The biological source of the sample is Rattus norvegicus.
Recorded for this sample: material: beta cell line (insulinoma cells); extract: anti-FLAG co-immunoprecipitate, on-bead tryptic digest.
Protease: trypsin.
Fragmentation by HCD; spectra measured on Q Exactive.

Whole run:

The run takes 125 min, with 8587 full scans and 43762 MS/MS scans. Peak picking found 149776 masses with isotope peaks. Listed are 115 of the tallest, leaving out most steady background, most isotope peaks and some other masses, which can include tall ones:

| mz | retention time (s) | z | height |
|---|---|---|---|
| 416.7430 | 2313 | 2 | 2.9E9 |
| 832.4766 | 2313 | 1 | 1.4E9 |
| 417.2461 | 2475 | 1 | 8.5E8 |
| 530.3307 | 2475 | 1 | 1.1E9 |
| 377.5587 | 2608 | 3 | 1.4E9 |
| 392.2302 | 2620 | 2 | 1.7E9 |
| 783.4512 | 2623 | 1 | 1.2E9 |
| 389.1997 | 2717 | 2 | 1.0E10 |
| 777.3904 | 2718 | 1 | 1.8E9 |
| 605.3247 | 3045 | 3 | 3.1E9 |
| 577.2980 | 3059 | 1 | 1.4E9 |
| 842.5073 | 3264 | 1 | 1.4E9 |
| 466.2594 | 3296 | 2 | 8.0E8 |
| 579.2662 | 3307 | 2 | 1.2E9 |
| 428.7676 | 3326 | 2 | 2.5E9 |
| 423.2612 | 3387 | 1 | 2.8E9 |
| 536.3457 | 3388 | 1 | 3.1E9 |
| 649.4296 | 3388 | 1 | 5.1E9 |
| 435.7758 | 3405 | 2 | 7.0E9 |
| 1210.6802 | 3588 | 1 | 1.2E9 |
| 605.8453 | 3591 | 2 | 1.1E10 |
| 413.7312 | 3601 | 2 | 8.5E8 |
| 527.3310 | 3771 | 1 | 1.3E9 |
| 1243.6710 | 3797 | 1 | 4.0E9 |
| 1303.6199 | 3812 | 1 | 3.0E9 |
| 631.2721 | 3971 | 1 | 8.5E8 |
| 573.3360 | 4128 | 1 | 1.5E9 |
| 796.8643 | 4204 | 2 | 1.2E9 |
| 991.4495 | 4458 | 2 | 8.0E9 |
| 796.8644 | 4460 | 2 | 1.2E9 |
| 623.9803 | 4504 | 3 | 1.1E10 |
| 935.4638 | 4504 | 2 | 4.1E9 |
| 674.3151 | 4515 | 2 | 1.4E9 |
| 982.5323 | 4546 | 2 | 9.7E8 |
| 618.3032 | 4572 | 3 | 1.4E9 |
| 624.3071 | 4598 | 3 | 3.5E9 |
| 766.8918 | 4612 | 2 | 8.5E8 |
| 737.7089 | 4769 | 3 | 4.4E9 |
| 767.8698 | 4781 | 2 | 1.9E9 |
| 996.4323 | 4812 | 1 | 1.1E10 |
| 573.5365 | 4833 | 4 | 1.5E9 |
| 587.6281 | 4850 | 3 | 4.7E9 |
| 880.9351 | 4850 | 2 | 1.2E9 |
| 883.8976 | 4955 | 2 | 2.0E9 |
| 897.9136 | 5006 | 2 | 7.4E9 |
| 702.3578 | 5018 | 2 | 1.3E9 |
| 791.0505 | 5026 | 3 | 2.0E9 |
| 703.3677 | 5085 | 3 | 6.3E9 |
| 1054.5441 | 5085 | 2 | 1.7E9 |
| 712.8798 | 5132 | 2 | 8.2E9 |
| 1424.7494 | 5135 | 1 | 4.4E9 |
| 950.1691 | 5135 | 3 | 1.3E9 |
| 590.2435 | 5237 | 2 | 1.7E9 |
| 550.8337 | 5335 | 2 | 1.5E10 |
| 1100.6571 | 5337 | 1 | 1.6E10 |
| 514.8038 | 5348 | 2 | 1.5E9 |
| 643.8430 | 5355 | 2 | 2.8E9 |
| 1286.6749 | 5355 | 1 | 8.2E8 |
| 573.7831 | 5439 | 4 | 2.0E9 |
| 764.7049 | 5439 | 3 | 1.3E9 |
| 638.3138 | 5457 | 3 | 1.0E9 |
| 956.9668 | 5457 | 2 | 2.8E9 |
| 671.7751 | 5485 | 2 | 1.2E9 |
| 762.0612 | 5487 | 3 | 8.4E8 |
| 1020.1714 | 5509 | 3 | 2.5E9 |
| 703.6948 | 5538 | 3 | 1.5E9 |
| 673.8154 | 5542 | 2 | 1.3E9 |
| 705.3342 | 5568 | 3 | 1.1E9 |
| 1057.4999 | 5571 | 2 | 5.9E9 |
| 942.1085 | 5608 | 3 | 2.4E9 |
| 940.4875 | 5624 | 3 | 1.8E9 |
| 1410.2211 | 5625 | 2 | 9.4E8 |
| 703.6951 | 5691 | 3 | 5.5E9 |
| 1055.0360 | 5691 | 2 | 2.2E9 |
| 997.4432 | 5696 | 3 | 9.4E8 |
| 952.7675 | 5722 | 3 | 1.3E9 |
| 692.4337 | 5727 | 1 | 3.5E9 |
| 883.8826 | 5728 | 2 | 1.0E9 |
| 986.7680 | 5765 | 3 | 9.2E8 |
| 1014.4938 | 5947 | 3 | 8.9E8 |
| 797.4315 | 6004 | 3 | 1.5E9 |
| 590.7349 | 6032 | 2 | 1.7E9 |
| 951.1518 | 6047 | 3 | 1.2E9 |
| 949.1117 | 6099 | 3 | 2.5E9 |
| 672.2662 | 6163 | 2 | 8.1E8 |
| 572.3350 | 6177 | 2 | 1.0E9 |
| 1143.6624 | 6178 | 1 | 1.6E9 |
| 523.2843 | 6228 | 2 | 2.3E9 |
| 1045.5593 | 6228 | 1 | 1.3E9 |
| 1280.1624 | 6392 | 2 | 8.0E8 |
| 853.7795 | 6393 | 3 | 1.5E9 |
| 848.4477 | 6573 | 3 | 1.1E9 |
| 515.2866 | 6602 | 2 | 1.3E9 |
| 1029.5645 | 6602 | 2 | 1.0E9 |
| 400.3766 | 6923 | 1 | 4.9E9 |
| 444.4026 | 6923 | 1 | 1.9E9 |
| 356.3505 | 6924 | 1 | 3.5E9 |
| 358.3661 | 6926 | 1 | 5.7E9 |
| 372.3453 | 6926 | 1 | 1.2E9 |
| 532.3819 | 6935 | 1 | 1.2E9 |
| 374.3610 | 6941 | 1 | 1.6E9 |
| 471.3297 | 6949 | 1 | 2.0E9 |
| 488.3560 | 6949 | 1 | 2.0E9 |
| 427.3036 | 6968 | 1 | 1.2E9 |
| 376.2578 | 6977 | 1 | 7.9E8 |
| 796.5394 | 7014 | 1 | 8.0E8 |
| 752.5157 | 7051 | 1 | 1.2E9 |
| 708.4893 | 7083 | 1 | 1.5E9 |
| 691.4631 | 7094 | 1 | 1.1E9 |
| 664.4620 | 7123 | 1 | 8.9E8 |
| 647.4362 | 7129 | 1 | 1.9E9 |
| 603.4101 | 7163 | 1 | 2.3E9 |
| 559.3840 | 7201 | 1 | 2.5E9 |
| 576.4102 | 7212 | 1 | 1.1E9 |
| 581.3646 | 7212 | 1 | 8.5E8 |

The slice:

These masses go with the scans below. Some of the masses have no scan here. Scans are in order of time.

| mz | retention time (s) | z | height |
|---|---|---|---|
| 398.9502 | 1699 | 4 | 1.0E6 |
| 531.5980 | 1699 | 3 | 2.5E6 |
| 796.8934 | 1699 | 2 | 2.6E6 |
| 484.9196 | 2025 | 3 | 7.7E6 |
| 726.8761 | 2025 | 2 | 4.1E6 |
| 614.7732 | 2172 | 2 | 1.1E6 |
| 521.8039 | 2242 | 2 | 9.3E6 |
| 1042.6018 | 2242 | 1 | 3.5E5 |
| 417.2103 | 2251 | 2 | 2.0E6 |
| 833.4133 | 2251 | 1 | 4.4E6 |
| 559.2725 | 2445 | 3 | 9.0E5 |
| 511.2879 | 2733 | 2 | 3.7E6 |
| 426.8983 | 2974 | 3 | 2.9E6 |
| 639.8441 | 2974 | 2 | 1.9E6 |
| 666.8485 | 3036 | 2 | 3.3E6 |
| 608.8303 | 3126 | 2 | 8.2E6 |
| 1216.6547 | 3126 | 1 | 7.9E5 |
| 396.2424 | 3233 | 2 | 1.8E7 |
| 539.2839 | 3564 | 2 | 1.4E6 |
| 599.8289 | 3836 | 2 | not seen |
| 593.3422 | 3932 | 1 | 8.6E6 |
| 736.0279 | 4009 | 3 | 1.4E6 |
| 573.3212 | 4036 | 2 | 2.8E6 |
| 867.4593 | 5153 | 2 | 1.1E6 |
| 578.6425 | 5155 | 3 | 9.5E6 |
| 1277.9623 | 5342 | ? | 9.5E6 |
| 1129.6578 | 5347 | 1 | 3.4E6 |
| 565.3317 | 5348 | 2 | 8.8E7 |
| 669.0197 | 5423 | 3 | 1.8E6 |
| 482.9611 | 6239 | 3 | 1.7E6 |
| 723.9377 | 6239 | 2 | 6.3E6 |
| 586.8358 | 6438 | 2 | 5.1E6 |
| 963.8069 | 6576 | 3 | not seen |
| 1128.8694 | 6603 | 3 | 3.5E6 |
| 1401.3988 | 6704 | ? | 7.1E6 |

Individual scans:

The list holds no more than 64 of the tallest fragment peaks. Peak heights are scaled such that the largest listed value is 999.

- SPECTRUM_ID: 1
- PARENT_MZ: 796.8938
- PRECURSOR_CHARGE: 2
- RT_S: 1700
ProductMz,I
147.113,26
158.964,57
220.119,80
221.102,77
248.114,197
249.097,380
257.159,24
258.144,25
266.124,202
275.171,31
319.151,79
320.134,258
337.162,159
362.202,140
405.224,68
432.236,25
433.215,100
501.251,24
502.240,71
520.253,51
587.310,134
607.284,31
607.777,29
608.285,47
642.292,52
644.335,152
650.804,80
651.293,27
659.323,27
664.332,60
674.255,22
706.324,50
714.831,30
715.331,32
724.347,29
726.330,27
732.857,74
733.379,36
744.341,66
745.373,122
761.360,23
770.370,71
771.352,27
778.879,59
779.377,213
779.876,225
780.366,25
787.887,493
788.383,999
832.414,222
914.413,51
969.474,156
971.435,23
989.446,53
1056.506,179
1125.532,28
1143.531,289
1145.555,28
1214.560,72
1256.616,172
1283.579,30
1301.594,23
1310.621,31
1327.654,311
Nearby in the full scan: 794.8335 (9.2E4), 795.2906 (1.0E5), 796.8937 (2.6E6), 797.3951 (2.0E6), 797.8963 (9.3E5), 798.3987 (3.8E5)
Interpreted peaks:
parent-NH3++ 788.383
parent-H2O++ 787.887
b2-NH3 249.097
y13 1327.654
y11 1143.531
b3-NH3 320.134
y8 832.414
b2 266.124
b2-H2O 248.114
y10 1056.506
y12 1256.616
b3 337.162
y9 969.474
y6 644.335
y3 362.202
y5 587.310
b4-NH3 433.215
b13-H2O++ 650.804
b3-H2O 319.151
y14++ 732.857
b12-NH3 1214.560
b7-NH3 744.341
y13++ 664.332
b10-NH3 989.446
b5-NH3 520.253
b14-NH3++ 715.331
y13-NH3 1310.621
y2 275.171
b6-NH3 607.284
b14-H2O++ 714.831
b12-NH3++ 607.777
y14-NH3++ 724.347
y11-H2O 1125.532
b13-NH3++ 651.293
y1 147.113
b4-H2O 432.236
y2-NH3 258.144
y2-H2O 257.159
b7 761.360
b13-NH3 1301.594
Likeliest peptide: QHALSSHSTGPQSQK (0.99)

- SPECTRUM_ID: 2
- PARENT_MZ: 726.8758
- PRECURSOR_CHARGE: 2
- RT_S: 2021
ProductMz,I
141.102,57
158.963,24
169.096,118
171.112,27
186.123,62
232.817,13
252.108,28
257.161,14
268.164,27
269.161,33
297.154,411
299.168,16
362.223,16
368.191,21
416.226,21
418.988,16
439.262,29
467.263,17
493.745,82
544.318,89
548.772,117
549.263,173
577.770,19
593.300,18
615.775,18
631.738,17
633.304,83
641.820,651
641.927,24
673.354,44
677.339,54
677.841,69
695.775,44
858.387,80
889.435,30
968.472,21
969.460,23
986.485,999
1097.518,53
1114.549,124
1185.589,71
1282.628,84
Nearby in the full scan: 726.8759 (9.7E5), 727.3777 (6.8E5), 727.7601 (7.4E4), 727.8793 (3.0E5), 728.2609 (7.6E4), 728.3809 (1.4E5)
Interpreted peaks:
y9 986.485
y12++ 641.820
int PAQ 297.154
y10-NH3++ 549.263
y10 1114.549
int AP 169.096
y10-H2O++ 548.772
y5 544.318
y12 1282.628
y12-NH3++ 633.304
y9++ 493.745
y11 1185.589
y13++ M+1 677.841
int AP-CO 141.102
y13++ 677.339
y10-NH3 1097.518
y6 673.354
y8 889.435
a5 439.262
b3 268.164
b2 171.112
y9-NH3 969.460
y9-H2O 968.472
int APAQ 368.191
y11++ 593.300
b5 467.263
Likeliest peptide: VAPAQPSEEGPSRK (0.99)

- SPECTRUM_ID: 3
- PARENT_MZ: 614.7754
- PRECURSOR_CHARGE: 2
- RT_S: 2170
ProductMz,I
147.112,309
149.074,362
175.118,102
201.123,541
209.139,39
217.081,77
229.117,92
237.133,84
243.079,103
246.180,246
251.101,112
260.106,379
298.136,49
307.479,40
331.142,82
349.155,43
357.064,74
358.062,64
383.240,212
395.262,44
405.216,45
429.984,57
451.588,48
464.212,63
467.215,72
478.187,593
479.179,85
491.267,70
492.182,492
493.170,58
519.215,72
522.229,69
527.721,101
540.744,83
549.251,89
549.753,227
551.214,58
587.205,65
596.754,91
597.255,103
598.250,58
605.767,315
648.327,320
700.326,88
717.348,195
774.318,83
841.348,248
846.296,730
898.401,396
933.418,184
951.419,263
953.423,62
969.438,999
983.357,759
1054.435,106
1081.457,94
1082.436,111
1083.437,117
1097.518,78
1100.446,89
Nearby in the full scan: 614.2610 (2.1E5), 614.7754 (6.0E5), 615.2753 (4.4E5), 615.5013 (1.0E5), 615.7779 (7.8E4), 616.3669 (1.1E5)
Interpreted peaks:
y8 969.438
b8 983.357
b7 846.296
b8++ 492.182
y7 898.401
b2 260.106
parent-H2O++ 605.767
y1 147.112
y8-H2O 951.419
y2 246.180
y3 383.240
b9 M+1 1083.437
int SY 251.101
b9 1082.436
a9 1054.435
b2-NH3 243.079
y9++ 549.251
int HV 237.133
y9-NH3++ 540.744
b3 331.142
int HV-CO 209.139
Likeliest peptide: MQASYQDHVK and a sodium ion in place of a proton (+21.982 Da), position not fixed by the fragments (0.90)

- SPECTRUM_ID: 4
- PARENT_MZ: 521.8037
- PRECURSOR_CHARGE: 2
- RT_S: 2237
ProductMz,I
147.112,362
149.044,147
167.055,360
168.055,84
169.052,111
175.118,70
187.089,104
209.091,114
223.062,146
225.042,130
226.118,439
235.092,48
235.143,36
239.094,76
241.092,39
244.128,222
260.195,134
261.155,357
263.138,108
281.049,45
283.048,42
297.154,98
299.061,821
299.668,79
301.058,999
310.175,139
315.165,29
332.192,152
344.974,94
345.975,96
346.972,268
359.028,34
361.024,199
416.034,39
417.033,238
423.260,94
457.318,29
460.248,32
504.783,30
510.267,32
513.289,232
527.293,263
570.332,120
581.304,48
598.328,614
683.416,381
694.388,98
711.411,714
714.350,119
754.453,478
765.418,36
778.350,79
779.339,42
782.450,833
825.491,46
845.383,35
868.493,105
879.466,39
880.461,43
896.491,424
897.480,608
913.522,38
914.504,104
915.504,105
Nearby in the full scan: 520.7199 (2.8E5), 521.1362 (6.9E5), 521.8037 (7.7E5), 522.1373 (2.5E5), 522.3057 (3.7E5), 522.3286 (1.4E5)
Interpreted peaks:
b7 782.450
b6 711.411
b5 598.328
a7 754.453
b8 896.491
a6 683.416
y1 147.112
y2 261.155
b4 527.293
parent-NH3++ 513.289
y2-NH3 244.128
y3 332.192
a5 570.332
y8-H2O 868.493
b6-NH3 694.388
b5++ 299.668
b5-NH3 581.304
b8-NH3 879.466
b7-NH3 765.418
b4-NH3 510.267
y3-NH3 315.165
Likeliest peptide: RLQEALANK (0.99)

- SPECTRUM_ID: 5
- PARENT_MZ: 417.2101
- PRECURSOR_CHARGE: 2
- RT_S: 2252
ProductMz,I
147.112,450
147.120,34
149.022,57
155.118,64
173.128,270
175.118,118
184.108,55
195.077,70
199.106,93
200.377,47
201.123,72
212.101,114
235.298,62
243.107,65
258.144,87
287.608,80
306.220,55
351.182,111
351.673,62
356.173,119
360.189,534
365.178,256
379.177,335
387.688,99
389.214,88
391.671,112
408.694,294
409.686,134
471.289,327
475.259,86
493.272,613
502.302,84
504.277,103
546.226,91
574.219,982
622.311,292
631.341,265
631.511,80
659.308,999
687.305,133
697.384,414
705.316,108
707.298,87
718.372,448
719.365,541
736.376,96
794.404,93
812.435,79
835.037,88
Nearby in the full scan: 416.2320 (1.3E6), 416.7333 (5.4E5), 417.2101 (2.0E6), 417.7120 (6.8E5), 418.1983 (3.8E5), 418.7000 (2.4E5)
Interpreted peaks:
a6 659.308
b5 574.219
y6 719.365
y6++ 360.189
y1 147.112
y4 471.289
parent-NH3++ 408.694
y5 622.311
b6 687.305
b2 212.101
y6-H2O++ 351.182
a5 546.226
b2-NH3 195.077
y6-NH3++ 351.673
a2 184.108
Likeliest peptide: NPEPNIK with a sodium ion in place of a proton (+21.982 Da); the site is not settled (0.90)

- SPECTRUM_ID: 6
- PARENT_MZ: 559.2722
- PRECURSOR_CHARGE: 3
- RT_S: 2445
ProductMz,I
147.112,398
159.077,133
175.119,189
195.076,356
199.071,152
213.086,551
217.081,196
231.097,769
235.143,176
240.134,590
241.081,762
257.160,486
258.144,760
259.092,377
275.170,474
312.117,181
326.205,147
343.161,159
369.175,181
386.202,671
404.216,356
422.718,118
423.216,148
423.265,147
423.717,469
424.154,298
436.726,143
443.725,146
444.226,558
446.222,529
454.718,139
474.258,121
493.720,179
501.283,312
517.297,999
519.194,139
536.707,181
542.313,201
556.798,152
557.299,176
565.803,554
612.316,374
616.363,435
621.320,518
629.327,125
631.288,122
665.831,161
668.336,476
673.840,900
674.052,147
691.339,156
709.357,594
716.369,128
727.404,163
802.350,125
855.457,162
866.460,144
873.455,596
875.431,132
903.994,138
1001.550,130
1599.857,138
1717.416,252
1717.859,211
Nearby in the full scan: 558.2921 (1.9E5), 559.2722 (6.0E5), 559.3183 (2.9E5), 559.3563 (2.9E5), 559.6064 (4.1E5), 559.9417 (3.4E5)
Interpreted peaks:
y4 517.297
y11++ 673.840
a2 231.097
b2-H2O 241.081
y2-NH3 258.144
y3-H2O 386.202
y7 873.455
y12++ 709.357
y9++ 565.803
y10-H2O++ 621.320
y2-H2O 257.160
y2 275.170
y5 616.363
y1 147.112
b2 259.092
y3 404.216
y8++ 501.283
int SE 217.081
b3-H2O 312.117
y9-H2O++ M+1 557.299
y6-NH3 727.404
y7-H2O 855.457
int SE-H2O 199.071
y9-H2O++ 556.798
int AS 159.077
y8 1001.550
Likeliest peptide: EEASEEKEQVLEQK (0.99)

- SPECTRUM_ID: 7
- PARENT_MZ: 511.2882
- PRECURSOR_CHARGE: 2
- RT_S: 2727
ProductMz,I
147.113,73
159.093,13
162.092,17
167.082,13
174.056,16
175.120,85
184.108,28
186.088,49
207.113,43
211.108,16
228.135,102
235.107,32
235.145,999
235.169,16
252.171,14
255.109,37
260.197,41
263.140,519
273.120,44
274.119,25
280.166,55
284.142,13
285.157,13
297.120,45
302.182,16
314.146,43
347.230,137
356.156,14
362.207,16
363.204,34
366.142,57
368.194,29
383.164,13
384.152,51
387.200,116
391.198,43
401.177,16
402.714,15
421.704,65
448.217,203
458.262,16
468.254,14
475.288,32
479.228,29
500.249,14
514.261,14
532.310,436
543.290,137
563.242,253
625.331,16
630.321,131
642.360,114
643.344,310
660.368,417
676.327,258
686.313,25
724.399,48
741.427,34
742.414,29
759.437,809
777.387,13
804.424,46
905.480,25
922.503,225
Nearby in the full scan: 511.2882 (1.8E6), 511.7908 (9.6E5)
Interpreted peaks:
a2 235.145
y7 759.437
b2 263.140
y6 660.368
y6-NH3 643.344
y8 922.503
y5-H2O 543.290
y6-H2O 642.360
y1 175.120
y3 391.198
y7-H2O 741.427
b7-H2O 742.414
y8-NH3 905.480
b3 362.207
Likeliest peptide: VYVVGLESR (0.95)

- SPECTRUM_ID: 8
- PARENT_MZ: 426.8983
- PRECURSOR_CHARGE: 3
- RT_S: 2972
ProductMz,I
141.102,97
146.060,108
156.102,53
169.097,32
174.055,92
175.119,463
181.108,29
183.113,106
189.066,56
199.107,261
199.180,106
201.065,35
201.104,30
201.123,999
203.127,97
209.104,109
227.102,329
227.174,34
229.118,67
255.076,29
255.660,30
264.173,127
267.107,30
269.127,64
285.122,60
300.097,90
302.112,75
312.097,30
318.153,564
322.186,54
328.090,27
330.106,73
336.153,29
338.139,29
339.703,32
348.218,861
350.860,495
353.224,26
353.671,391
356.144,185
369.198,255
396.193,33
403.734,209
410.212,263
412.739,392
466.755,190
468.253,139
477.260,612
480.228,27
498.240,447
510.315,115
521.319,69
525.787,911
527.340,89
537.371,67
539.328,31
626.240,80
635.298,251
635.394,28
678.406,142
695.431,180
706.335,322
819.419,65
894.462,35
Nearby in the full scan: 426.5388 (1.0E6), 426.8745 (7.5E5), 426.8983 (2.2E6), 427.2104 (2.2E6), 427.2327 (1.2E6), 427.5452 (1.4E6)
Interpreted peaks:
a2 201.123
y9++ 525.787
y6++ 348.218
y8++ 477.260
y9+++ 350.860
y1 175.119
y7++ 412.739
int PE 227.102
int PE-CO 199.107
y7-H2O++ 403.734
int PEE 356.144
y6 695.431
y6-NH3 678.406
y8-H2O++ 468.253
y4++ 264.173
y4-NH3 510.315
int PA-CO 141.102
y4 527.340
int PAPVR 521.319
b2 229.118
int PA 169.097
y6-NH3++ 339.703
y4-NH3++ 255.660
Likeliest peptide: DLPEEPAPVRR (0.99)

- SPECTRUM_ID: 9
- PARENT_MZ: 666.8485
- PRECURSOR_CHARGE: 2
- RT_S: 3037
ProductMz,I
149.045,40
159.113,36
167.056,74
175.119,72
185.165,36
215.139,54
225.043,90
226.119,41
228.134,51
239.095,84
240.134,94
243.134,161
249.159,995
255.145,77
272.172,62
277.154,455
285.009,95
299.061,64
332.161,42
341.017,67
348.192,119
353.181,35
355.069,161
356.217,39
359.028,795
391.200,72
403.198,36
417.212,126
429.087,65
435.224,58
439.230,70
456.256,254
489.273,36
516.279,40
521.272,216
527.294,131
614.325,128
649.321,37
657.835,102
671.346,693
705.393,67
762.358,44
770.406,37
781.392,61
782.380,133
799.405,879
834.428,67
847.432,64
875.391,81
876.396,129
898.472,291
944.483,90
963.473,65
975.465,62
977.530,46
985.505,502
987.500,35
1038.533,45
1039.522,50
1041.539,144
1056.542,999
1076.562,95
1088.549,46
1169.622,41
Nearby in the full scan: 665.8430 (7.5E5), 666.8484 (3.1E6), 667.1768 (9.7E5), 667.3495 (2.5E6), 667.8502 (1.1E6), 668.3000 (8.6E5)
Interpreted peaks:
y11 1056.542
a2 249.159
y8 799.405
y7 671.346
y10 985.505
b2 277.154
y9 898.472
y4 456.256
y8-NH3 782.380
y5 527.294
y6 614.325
b4-H2O 417.212
b3 348.192
y2-NH3 255.145
y1 175.119
y8-H2O++ 391.200
y4-NH3 439.230
y2 272.172
y8-H2O 781.392
b4 435.224
int VQ 228.134
y11-NH3 1039.522
y11-H2O 1038.533
y12 1169.622
b5-H2O 516.279
int APSP 353.181
Likeliest peptide: YIASVQGSAPSPR (0.99)

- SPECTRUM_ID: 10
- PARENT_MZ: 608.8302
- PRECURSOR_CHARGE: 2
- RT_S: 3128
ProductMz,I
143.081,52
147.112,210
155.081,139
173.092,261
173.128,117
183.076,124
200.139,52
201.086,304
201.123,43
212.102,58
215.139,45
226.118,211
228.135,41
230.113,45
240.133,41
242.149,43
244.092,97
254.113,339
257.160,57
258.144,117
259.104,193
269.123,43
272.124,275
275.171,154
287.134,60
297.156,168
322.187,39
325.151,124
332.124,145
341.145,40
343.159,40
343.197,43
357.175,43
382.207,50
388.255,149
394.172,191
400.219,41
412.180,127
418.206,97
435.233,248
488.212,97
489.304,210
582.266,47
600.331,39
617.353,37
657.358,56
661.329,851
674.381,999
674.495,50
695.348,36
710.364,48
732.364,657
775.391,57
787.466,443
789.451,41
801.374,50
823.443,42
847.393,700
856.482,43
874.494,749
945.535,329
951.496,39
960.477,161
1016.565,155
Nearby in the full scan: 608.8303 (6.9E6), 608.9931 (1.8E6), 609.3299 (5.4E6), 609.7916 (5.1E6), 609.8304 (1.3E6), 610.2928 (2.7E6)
Interpreted peaks:
y6 674.381
y8 874.494
y7 787.466
b3-H2O 254.113
y9 945.535
b2 201.086
b3 272.124
a2 173.092
y4 489.304
y1 147.112
y10 1016.565
y2 275.171
y3 388.255
b5-H2O 412.180
b4-H2O 325.151
b2-H2O 183.076
int SL-CO 173.128
y2-NH3 258.144
int GQT 287.134
int QT-H2O 212.102
y2-H2O 257.160
y6-NH3 657.358
int AA 143.081
int QT 230.113
int TL 215.139
y8-H2O 856.482
int LQ 242.149
int QTL 343.197
int GQT-H2O 269.123
int SL 201.123
int LGQT 400.219
b4 343.159
y5-NH3 600.331
Likeliest peptide: EAAASLGQTLQK (0.99)

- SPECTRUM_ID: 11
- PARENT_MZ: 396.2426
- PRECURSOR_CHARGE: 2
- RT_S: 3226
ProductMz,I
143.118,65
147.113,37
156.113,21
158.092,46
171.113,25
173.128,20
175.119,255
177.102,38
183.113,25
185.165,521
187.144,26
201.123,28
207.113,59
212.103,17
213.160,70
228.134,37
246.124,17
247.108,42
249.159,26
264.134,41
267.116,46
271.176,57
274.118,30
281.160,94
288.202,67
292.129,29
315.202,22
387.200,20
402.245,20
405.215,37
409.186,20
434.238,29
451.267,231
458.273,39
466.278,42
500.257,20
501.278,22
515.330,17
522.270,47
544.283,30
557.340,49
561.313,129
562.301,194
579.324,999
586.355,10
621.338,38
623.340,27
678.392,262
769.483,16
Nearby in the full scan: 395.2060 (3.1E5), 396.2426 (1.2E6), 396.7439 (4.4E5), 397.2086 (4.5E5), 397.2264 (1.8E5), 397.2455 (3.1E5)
Interpreted peaks:
y5 579.324
a2 185.165
y6 678.392
y1 175.119
y5-NH3 562.301
y5-H2O 561.313
y5-H2O++ 281.160
b2 213.160
y2 288.202
y2-NH3 271.176
y1-NH3 158.092
int GFSI 405.215
int GFS-H2O 274.118
int GFS 292.129
int SI 201.123
int SI-H2O 183.113
int SI-CO 173.128
Likeliest peptide: LVGFSIR (0.50); else none of these (0.50)

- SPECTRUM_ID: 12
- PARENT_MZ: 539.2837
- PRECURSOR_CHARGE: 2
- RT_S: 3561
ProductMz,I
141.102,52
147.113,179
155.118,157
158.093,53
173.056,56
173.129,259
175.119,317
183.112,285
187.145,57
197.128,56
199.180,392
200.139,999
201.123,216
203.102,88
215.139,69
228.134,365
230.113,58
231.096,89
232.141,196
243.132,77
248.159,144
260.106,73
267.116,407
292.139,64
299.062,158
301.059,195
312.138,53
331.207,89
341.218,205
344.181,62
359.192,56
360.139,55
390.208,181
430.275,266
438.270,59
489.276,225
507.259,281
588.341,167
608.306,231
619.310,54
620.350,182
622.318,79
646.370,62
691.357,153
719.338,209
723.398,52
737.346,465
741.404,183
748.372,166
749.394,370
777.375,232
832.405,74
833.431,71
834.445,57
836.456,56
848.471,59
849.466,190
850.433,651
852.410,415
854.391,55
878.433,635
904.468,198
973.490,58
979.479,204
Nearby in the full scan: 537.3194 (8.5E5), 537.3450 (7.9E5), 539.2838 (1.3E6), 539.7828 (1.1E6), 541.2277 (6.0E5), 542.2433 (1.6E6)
Interpreted peaks:
a2 200.139
y7 850.433
y6 737.346
b2 228.134
y4 507.259
y5 608.306
y6-H2O 719.338
b3 341.218
y1 147.113
y2 248.159
int IET 344.181
y3-NH3 359.192
Likeliest peptide: NLIETMQTK (0.99)

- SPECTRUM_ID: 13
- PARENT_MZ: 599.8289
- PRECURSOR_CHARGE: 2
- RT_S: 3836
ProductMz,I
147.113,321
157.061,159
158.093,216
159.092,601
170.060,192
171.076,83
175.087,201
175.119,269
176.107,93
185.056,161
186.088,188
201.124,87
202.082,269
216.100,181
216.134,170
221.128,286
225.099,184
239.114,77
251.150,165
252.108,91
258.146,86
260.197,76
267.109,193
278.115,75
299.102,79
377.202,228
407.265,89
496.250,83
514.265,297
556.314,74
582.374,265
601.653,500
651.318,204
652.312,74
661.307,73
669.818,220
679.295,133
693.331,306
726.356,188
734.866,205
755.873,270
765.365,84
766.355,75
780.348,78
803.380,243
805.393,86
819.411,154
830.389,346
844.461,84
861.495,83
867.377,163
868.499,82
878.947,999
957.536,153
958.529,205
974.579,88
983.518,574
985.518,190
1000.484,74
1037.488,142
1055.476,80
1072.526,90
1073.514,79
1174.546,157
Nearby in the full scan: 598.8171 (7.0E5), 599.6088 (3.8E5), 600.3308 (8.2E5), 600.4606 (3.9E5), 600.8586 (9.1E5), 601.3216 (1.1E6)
Interpreted peaks:
y8 983.518
y1 147.113
b2 216.134
y3 407.265
y7 868.499
y2 260.197
y9++ 556.314
Likeliest peptide: SKDAYNIFLK (0.90)

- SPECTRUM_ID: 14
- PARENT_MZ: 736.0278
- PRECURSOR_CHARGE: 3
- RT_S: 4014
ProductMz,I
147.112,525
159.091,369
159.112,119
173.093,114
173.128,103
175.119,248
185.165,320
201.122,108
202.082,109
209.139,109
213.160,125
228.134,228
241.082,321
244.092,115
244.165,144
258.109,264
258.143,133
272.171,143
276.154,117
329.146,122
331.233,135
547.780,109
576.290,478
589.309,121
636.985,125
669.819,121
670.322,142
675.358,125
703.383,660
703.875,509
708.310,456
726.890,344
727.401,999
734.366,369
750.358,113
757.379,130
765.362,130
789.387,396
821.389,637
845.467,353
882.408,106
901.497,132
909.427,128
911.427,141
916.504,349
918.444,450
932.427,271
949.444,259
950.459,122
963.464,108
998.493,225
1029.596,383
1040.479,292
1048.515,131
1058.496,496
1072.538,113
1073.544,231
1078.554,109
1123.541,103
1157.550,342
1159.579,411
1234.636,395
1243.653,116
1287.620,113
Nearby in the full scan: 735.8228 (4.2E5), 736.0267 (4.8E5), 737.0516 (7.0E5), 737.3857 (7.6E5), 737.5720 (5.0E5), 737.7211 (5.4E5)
Interpreted peaks:
y7 821.389
y1 147.112
b10 1058.496
y6 708.310
b11 1157.550
b10-H2O 1040.479
y8-NH3 932.427
y8 949.444
b9 911.427
y2-H2O 258.143
y9 1048.515
y2 276.154
Likeliest peptide: AAIESQHSSFVVQITSDEEK picked at isotope +1 (0.90)

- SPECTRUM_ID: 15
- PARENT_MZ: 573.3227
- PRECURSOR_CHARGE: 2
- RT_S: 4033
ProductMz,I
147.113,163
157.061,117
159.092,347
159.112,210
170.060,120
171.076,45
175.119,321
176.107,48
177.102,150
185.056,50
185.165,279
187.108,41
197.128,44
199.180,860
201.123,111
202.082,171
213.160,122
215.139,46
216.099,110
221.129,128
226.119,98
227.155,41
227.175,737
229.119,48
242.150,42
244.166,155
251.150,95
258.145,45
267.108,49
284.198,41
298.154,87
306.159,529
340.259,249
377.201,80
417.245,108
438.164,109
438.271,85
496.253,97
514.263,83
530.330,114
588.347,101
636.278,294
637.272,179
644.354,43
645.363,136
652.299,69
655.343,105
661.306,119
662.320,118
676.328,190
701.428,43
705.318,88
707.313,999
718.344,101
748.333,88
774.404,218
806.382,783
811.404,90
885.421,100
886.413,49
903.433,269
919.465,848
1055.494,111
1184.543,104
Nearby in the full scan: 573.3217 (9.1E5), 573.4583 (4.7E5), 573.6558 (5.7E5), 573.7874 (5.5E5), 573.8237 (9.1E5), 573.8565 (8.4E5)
Interpreted peaks:
y6 707.313
a2 199.180
y8 919.465
y7 806.382
b2 227.175
y2 306.159
y1 175.119
y5 636.278
int IV-CO 185.165
b3 340.259
int IV 213.160
int SQ 216.099
int VAS 258.145
int IVA 284.198
Likeliest peptide: LIIVASQDMR (0.99)

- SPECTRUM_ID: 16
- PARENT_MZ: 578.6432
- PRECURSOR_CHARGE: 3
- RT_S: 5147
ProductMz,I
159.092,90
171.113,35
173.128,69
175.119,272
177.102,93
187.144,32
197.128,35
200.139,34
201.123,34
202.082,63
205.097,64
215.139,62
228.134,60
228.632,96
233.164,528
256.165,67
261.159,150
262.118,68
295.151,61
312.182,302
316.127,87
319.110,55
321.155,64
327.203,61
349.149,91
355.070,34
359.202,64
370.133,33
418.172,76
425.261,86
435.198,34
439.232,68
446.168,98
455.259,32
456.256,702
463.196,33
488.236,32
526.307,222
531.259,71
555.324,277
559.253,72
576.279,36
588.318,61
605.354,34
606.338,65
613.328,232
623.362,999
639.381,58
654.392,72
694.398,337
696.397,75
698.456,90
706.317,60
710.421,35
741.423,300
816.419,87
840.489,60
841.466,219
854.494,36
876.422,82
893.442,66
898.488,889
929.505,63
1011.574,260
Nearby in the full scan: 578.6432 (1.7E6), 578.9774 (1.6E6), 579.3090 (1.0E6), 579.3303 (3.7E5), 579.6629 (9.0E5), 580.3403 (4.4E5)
Interpreted peaks:
y5 623.362
y8 898.488
a2 233.164
y6 694.398
y1 175.119
y9 1011.574
y4 526.307
y7 841.466
b2 261.159
int GF-CO 177.102
int SGGF 349.149
int NSGG 316.127
y3 425.261
b9-NH3 876.422
b6-NH3 559.253
int GGF 262.118
b9 893.442
y5-NH3 606.338
int GF 205.097
int NS 202.082
int TI 215.139
y2-NH3 295.151
b7-NH3 706.317
int LN 228.134
b6 576.279
int TI-H2O 197.128
int IG 171.113
int LN-CO 200.139
y5-H2O 605.354
int TI-CO 187.144
Likeliest peptide: FLNSGGFIGFAPTIHR (0.99)

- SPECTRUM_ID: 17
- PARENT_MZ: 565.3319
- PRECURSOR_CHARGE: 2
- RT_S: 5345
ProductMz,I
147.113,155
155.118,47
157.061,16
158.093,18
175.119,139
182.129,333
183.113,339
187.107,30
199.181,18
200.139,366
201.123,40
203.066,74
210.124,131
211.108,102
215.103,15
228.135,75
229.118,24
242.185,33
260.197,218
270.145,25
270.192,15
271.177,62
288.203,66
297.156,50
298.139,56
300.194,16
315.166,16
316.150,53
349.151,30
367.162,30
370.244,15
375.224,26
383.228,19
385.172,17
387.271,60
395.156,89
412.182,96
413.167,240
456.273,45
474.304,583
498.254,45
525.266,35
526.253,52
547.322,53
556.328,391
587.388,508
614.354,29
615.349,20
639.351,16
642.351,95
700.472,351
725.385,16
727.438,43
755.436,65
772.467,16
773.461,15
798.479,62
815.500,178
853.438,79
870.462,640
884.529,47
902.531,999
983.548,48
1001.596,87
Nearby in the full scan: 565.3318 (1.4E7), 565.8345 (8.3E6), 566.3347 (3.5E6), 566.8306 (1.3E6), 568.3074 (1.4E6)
Interpreted peaks:
y8 902.531
y4 474.304
y5 587.388
parent-H2O++ 556.328
a2 200.139
y6 700.472
int IS-H2O 183.113
b4-NH3 413.167
y7 815.500
y1 175.119
b2-H2O 210.124
b2-NH3 211.108
b4-H2O 412.182
y9 1001.596
b2 228.135
int SD 203.066
y2 288.203
y7-NH3 798.479
y2-NH3 271.177
y3 387.271
b3-NH3 298.139
int SDL 316.150
b5-NH3 526.253
b3-H2O 297.156
y8-H2O 884.529
int IS 201.123
b5-H2O 525.266
int VS 187.107
int DL 229.118
y1-NH3 158.093
int ISV 300.194
b3 315.166
b7-H2O 725.385
y2-H2O 270.192
y3-NH3 370.244
Likeliest peptide: QVSDLISVLR (0.99)

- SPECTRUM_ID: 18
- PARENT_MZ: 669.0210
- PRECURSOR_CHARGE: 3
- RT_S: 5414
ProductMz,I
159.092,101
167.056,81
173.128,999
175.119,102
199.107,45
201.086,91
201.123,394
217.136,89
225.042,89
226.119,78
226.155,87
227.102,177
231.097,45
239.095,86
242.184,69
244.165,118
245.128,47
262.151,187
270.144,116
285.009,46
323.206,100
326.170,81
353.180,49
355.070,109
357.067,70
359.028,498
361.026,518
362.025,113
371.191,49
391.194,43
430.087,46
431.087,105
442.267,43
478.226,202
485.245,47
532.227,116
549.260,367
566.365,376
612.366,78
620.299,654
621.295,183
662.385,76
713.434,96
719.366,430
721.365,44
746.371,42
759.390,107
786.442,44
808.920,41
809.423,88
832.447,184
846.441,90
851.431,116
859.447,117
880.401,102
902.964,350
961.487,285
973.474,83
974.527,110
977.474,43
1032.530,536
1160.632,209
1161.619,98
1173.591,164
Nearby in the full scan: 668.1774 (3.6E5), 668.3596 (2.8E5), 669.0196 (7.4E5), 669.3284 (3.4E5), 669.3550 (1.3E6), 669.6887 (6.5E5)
Interpreted peaks:
a2 173.128
y6 620.299
y10 1032.530
y7 719.366
b2 201.123
y5 549.260
y17++ 902.964
y9 961.487
y11 1160.632
y4 478.226
y2 262.151
y8 832.447
b11 1173.591
y16++ 859.447
b3-H2O 270.144
y5-NH3 532.227
y14++ 759.390
y1 175.119
int AE 201.086
int LK 242.184
b4-H2O 371.191
y2-NH3 245.128
y3 391.194
int LKAE 442.267
y15++ 808.920
Likeliest peptide: SLSTVEDLKAEIVAASESR (0.99)

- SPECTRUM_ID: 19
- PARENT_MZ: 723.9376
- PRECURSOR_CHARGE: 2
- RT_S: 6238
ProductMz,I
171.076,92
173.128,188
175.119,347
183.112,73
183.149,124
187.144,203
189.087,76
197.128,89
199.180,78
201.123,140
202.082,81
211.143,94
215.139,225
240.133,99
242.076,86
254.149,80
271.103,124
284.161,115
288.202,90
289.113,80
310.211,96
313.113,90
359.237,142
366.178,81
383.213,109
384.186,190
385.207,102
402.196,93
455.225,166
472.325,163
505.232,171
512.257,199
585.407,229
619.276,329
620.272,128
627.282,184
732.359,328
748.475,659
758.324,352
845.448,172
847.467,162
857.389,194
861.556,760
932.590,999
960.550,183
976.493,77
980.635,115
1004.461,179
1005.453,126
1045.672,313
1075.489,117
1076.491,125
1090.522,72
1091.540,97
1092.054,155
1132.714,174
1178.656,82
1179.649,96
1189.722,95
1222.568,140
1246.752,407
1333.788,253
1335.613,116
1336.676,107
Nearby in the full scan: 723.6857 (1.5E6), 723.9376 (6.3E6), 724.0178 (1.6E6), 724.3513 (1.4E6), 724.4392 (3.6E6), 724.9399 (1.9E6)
Interpreted peaks:
y8 932.590
y7 861.556
y6 748.475
y12 1246.752
y1 175.119
y9 1045.672
y13 1333.788
y5 585.407
b5-H2O 384.186
a2 173.128
y10 1132.714
y4 472.325
y3 359.237
b2 201.123
b3-H2O 240.133
y11 1189.722
b5 402.196
y2 288.202
int SGG 202.082
int SGGS 289.113
b2-H2O 183.112
Likeliest peptide: ISGGSLALYLLALR (0.99)
Probably co-isolated: GDSALFAVNGFNMLINGGSER, charge 3, m/z 723.69; its peaks: y5 505.232, y6 619.276, y7 732.359, y8 845.448, y9 976.493, y10 1090.522

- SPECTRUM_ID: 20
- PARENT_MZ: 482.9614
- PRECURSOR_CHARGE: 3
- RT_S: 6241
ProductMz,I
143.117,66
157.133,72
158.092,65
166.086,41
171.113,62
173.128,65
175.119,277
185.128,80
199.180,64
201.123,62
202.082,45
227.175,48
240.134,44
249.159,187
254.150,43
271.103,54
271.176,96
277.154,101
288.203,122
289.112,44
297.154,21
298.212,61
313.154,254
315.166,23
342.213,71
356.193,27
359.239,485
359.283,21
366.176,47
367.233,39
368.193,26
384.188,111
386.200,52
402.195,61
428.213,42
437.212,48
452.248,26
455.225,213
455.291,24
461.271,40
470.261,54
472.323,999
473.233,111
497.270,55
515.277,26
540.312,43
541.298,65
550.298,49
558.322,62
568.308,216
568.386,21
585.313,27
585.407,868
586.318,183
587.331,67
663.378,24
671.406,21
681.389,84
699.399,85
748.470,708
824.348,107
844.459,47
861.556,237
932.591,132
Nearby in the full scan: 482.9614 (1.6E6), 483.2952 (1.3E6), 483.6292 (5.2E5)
The same neutral mass as scan 19, in a different charge state and at about the same time. Shared peaks include that scan's y1, y2, y3, y4, y5, y6, y7 and y8.
Interpreted peaks:
y4 472.323
y5 585.407
y6 748.470
y3 359.239
y1 175.119
y7 861.556
b7-H2O 568.308
int LY-CO 249.159
b7 586.318
y8 932.591
y2 288.203
b5-H2O 384.188
int LY 277.154
y2-NH3 271.176
b8 699.399
b8-H2O 681.389
int LA 185.128
int LA-CO 157.133
y3-NH3 342.213
y1-NH3 158.092
a2 173.128
int LL-CO 199.180
a7 558.322
b2 201.123
int LAL 298.212
b5 402.195
b6-H2O 497.270
int LL 227.175
b9-H2O 844.459
int SGG 202.082
b3-H2O 240.134
int SGGS 289.112
int LALY 461.271
b6 515.277
b4 315.166
a8 671.406
y5-NH3 568.386
b4-H2O 297.154
Likeliest peptide: ISGGSLALYLLALR (0.99)

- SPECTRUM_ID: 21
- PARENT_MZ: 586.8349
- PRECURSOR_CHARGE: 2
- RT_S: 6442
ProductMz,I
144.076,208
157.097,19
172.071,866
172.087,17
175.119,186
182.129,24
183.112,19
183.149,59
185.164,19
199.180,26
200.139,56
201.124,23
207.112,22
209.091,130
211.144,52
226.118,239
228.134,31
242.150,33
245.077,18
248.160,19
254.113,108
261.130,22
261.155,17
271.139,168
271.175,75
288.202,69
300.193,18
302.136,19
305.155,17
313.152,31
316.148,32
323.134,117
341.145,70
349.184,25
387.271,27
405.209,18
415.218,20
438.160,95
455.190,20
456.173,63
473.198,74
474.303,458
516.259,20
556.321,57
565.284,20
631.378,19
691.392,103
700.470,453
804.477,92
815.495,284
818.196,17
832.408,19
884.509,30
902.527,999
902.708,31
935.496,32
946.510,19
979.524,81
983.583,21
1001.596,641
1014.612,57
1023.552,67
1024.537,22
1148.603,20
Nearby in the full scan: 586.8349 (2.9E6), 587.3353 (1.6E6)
Against scan 17, the neutral mass is about 43.01 Da heavier. Shared peaks include that scan's y1, y2, y3, y4, y6, y7, y8 and y9. Moved by the same mass: that scan's b2 to 271.139.
Interpreted peaks:
y8 902.527
b1 172.071
y9 1001.596
y4 474.303
y6 700.470
y7 815.495
a1 144.076
y1 175.119
b2 271.139
b2-NH3 254.113
y2-NH3 271.175
b4 473.198
b3-NH3 341.145
y2 288.202
b4-NH3 456.173
int SDL 316.148
y3 387.271
int IS 201.124
y9-H2O 983.583
int VSDL 415.218
b4-H2O 455.190
int VSD 302.136
int IS-H2O 183.112
int ISV 300.193
Likeliest peptide: (carb)-QVSDLISVLR (0.85); else none of these (0.15)

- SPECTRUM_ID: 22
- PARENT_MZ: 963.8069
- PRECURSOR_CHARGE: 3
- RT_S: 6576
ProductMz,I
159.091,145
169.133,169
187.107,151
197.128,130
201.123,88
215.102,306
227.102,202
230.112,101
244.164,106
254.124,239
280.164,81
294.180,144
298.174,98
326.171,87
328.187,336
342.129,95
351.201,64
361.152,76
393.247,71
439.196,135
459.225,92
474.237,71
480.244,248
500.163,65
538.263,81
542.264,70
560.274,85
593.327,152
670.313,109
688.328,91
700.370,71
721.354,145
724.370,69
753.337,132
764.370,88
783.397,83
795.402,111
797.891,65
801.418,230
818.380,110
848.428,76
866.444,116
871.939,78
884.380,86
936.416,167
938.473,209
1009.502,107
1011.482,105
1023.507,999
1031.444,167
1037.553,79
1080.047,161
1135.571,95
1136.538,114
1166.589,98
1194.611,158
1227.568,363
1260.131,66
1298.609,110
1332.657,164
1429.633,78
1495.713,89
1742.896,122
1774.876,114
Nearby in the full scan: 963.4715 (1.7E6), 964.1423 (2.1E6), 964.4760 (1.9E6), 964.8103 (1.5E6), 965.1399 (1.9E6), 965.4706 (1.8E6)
Interpreted peaks:
y10 1227.568
int PPVGE 480.244
y8 1031.444
int PPVGEL 593.327
b6-NH3 721.354
y2 294.180
b3 439.196
y6 753.337
b7 866.444
y11 1298.609
y18++ 1011.482
y7 884.380
b4 538.263
y12 1429.633
b7-H2O 848.428
int PPVG 351.201
Likeliest peptide: QFYVSIQPPVGELMAPVFMSENEFK picked at isotope +2 (0.90)

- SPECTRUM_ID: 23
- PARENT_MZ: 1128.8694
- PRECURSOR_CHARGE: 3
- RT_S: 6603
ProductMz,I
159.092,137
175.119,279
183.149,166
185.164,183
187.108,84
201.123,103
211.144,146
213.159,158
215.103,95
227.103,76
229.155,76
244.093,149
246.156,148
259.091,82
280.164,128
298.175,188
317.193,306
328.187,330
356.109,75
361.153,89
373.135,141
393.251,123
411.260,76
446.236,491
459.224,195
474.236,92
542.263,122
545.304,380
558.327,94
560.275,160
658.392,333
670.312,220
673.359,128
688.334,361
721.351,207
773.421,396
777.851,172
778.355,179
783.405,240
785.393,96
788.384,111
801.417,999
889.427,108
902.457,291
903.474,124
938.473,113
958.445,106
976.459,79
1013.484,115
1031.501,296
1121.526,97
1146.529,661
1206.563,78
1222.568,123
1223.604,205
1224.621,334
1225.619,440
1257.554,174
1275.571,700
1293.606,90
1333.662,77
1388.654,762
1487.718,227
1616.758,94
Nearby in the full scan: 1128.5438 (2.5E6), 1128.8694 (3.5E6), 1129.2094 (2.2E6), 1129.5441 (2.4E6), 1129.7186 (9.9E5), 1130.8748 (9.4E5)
Interpreted peaks:
y12 1388.654
y11 1275.571
y10 1146.529
y4 446.236
y7 773.421
y5 545.304
y6 658.392
int DIV 328.187
y3 317.193
y9 1031.501
y8 902.457
y1 175.119
y13 1487.718
int PIS 298.175
a2 185.164
y11-H2O 1257.554
int IP-CO 183.149
b2 213.159
y2 246.156
int IP 211.144
int PISLFD 673.359
int PIS-H2O 280.164
y9-H2O 1013.484
int IS 201.123
int PISLF 558.327
y14 1616.758
int EE 259.091
b12-H2O 1333.662
int IPIS 411.260
Likeliest peptide: VIPISLFDDTSYTAN(deam)EEVLEDEEDIVEAAR picked at isotope +1 (0.85); else VIPISLFDDTSYTANEEVLEDEEDIVEAAR picked at isotope +2 (0.05)

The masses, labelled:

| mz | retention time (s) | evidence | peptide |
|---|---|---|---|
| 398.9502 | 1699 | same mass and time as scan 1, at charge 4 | QHALSSHSTGPQSQK |
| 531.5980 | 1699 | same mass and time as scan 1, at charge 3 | QHALSSHSTGPQSQK |
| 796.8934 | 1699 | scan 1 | QHALSSHSTGPQSQK |
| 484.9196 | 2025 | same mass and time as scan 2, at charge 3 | VAPAQPSEEGPSRK |
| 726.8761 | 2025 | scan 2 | VAPAQPSEEGPSRK |
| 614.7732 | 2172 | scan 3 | MQASYQDHVK with a sodium ion in place of a proton (+21.982 Da) (unlocalised) |
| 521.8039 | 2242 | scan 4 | RLQEALANK |
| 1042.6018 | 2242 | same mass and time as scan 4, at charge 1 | RLQEALANK |
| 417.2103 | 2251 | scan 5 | NPEPNIK + a sodium ion in place of a proton (+21.982 Da) (site open) |
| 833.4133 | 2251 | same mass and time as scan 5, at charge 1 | NPEPNIK with a sodium ion in place of a proton (+21.982 Da) (unlocalised) |
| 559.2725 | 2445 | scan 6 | EEASEEKEQVLEQK |
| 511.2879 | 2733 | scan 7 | VYVVGLESR |
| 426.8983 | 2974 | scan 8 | DLPEEPAPVRR |
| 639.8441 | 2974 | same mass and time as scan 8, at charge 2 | DLPEEPAPVRR |
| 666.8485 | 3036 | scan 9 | YIASVQGSAPSPR |
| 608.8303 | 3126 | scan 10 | EAAASLGQTLQK |
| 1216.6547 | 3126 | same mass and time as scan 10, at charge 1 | EAAASLGQTLQK |
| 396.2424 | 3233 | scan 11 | LVGFSIR (only a guess) |
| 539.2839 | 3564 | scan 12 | NLIETMQTK |
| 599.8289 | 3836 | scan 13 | SKDAYNIFLK |
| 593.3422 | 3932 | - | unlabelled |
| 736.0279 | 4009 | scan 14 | AAIESQHSSFVVQITSDEEK picked at isotope +1 |
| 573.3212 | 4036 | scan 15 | LIIVASQDMR |
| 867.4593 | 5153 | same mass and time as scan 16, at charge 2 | FLNSGGFIGFAPTIHR |
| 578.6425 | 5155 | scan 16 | FLNSGGFIGFAPTIHR |
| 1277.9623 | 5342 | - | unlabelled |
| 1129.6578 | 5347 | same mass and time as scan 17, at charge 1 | QVSDLISVLR |
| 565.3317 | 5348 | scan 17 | QVSDLISVLR |
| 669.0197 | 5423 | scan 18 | SLSTVEDLKAEIVAASESR |
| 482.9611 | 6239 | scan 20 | ISGGSLALYLLALR |
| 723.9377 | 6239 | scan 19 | ISGGSLALYLLALR |
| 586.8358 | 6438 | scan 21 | (carb)-QVSDLISVLR |
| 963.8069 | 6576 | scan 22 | QFYVSIQPPVGELMAPVFMSENEFK picked at isotope +2 |
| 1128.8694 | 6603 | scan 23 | VIPISLFDDTSYTAN(deam)EEVLEDEEDIVEAAR picked at isotope +1 |
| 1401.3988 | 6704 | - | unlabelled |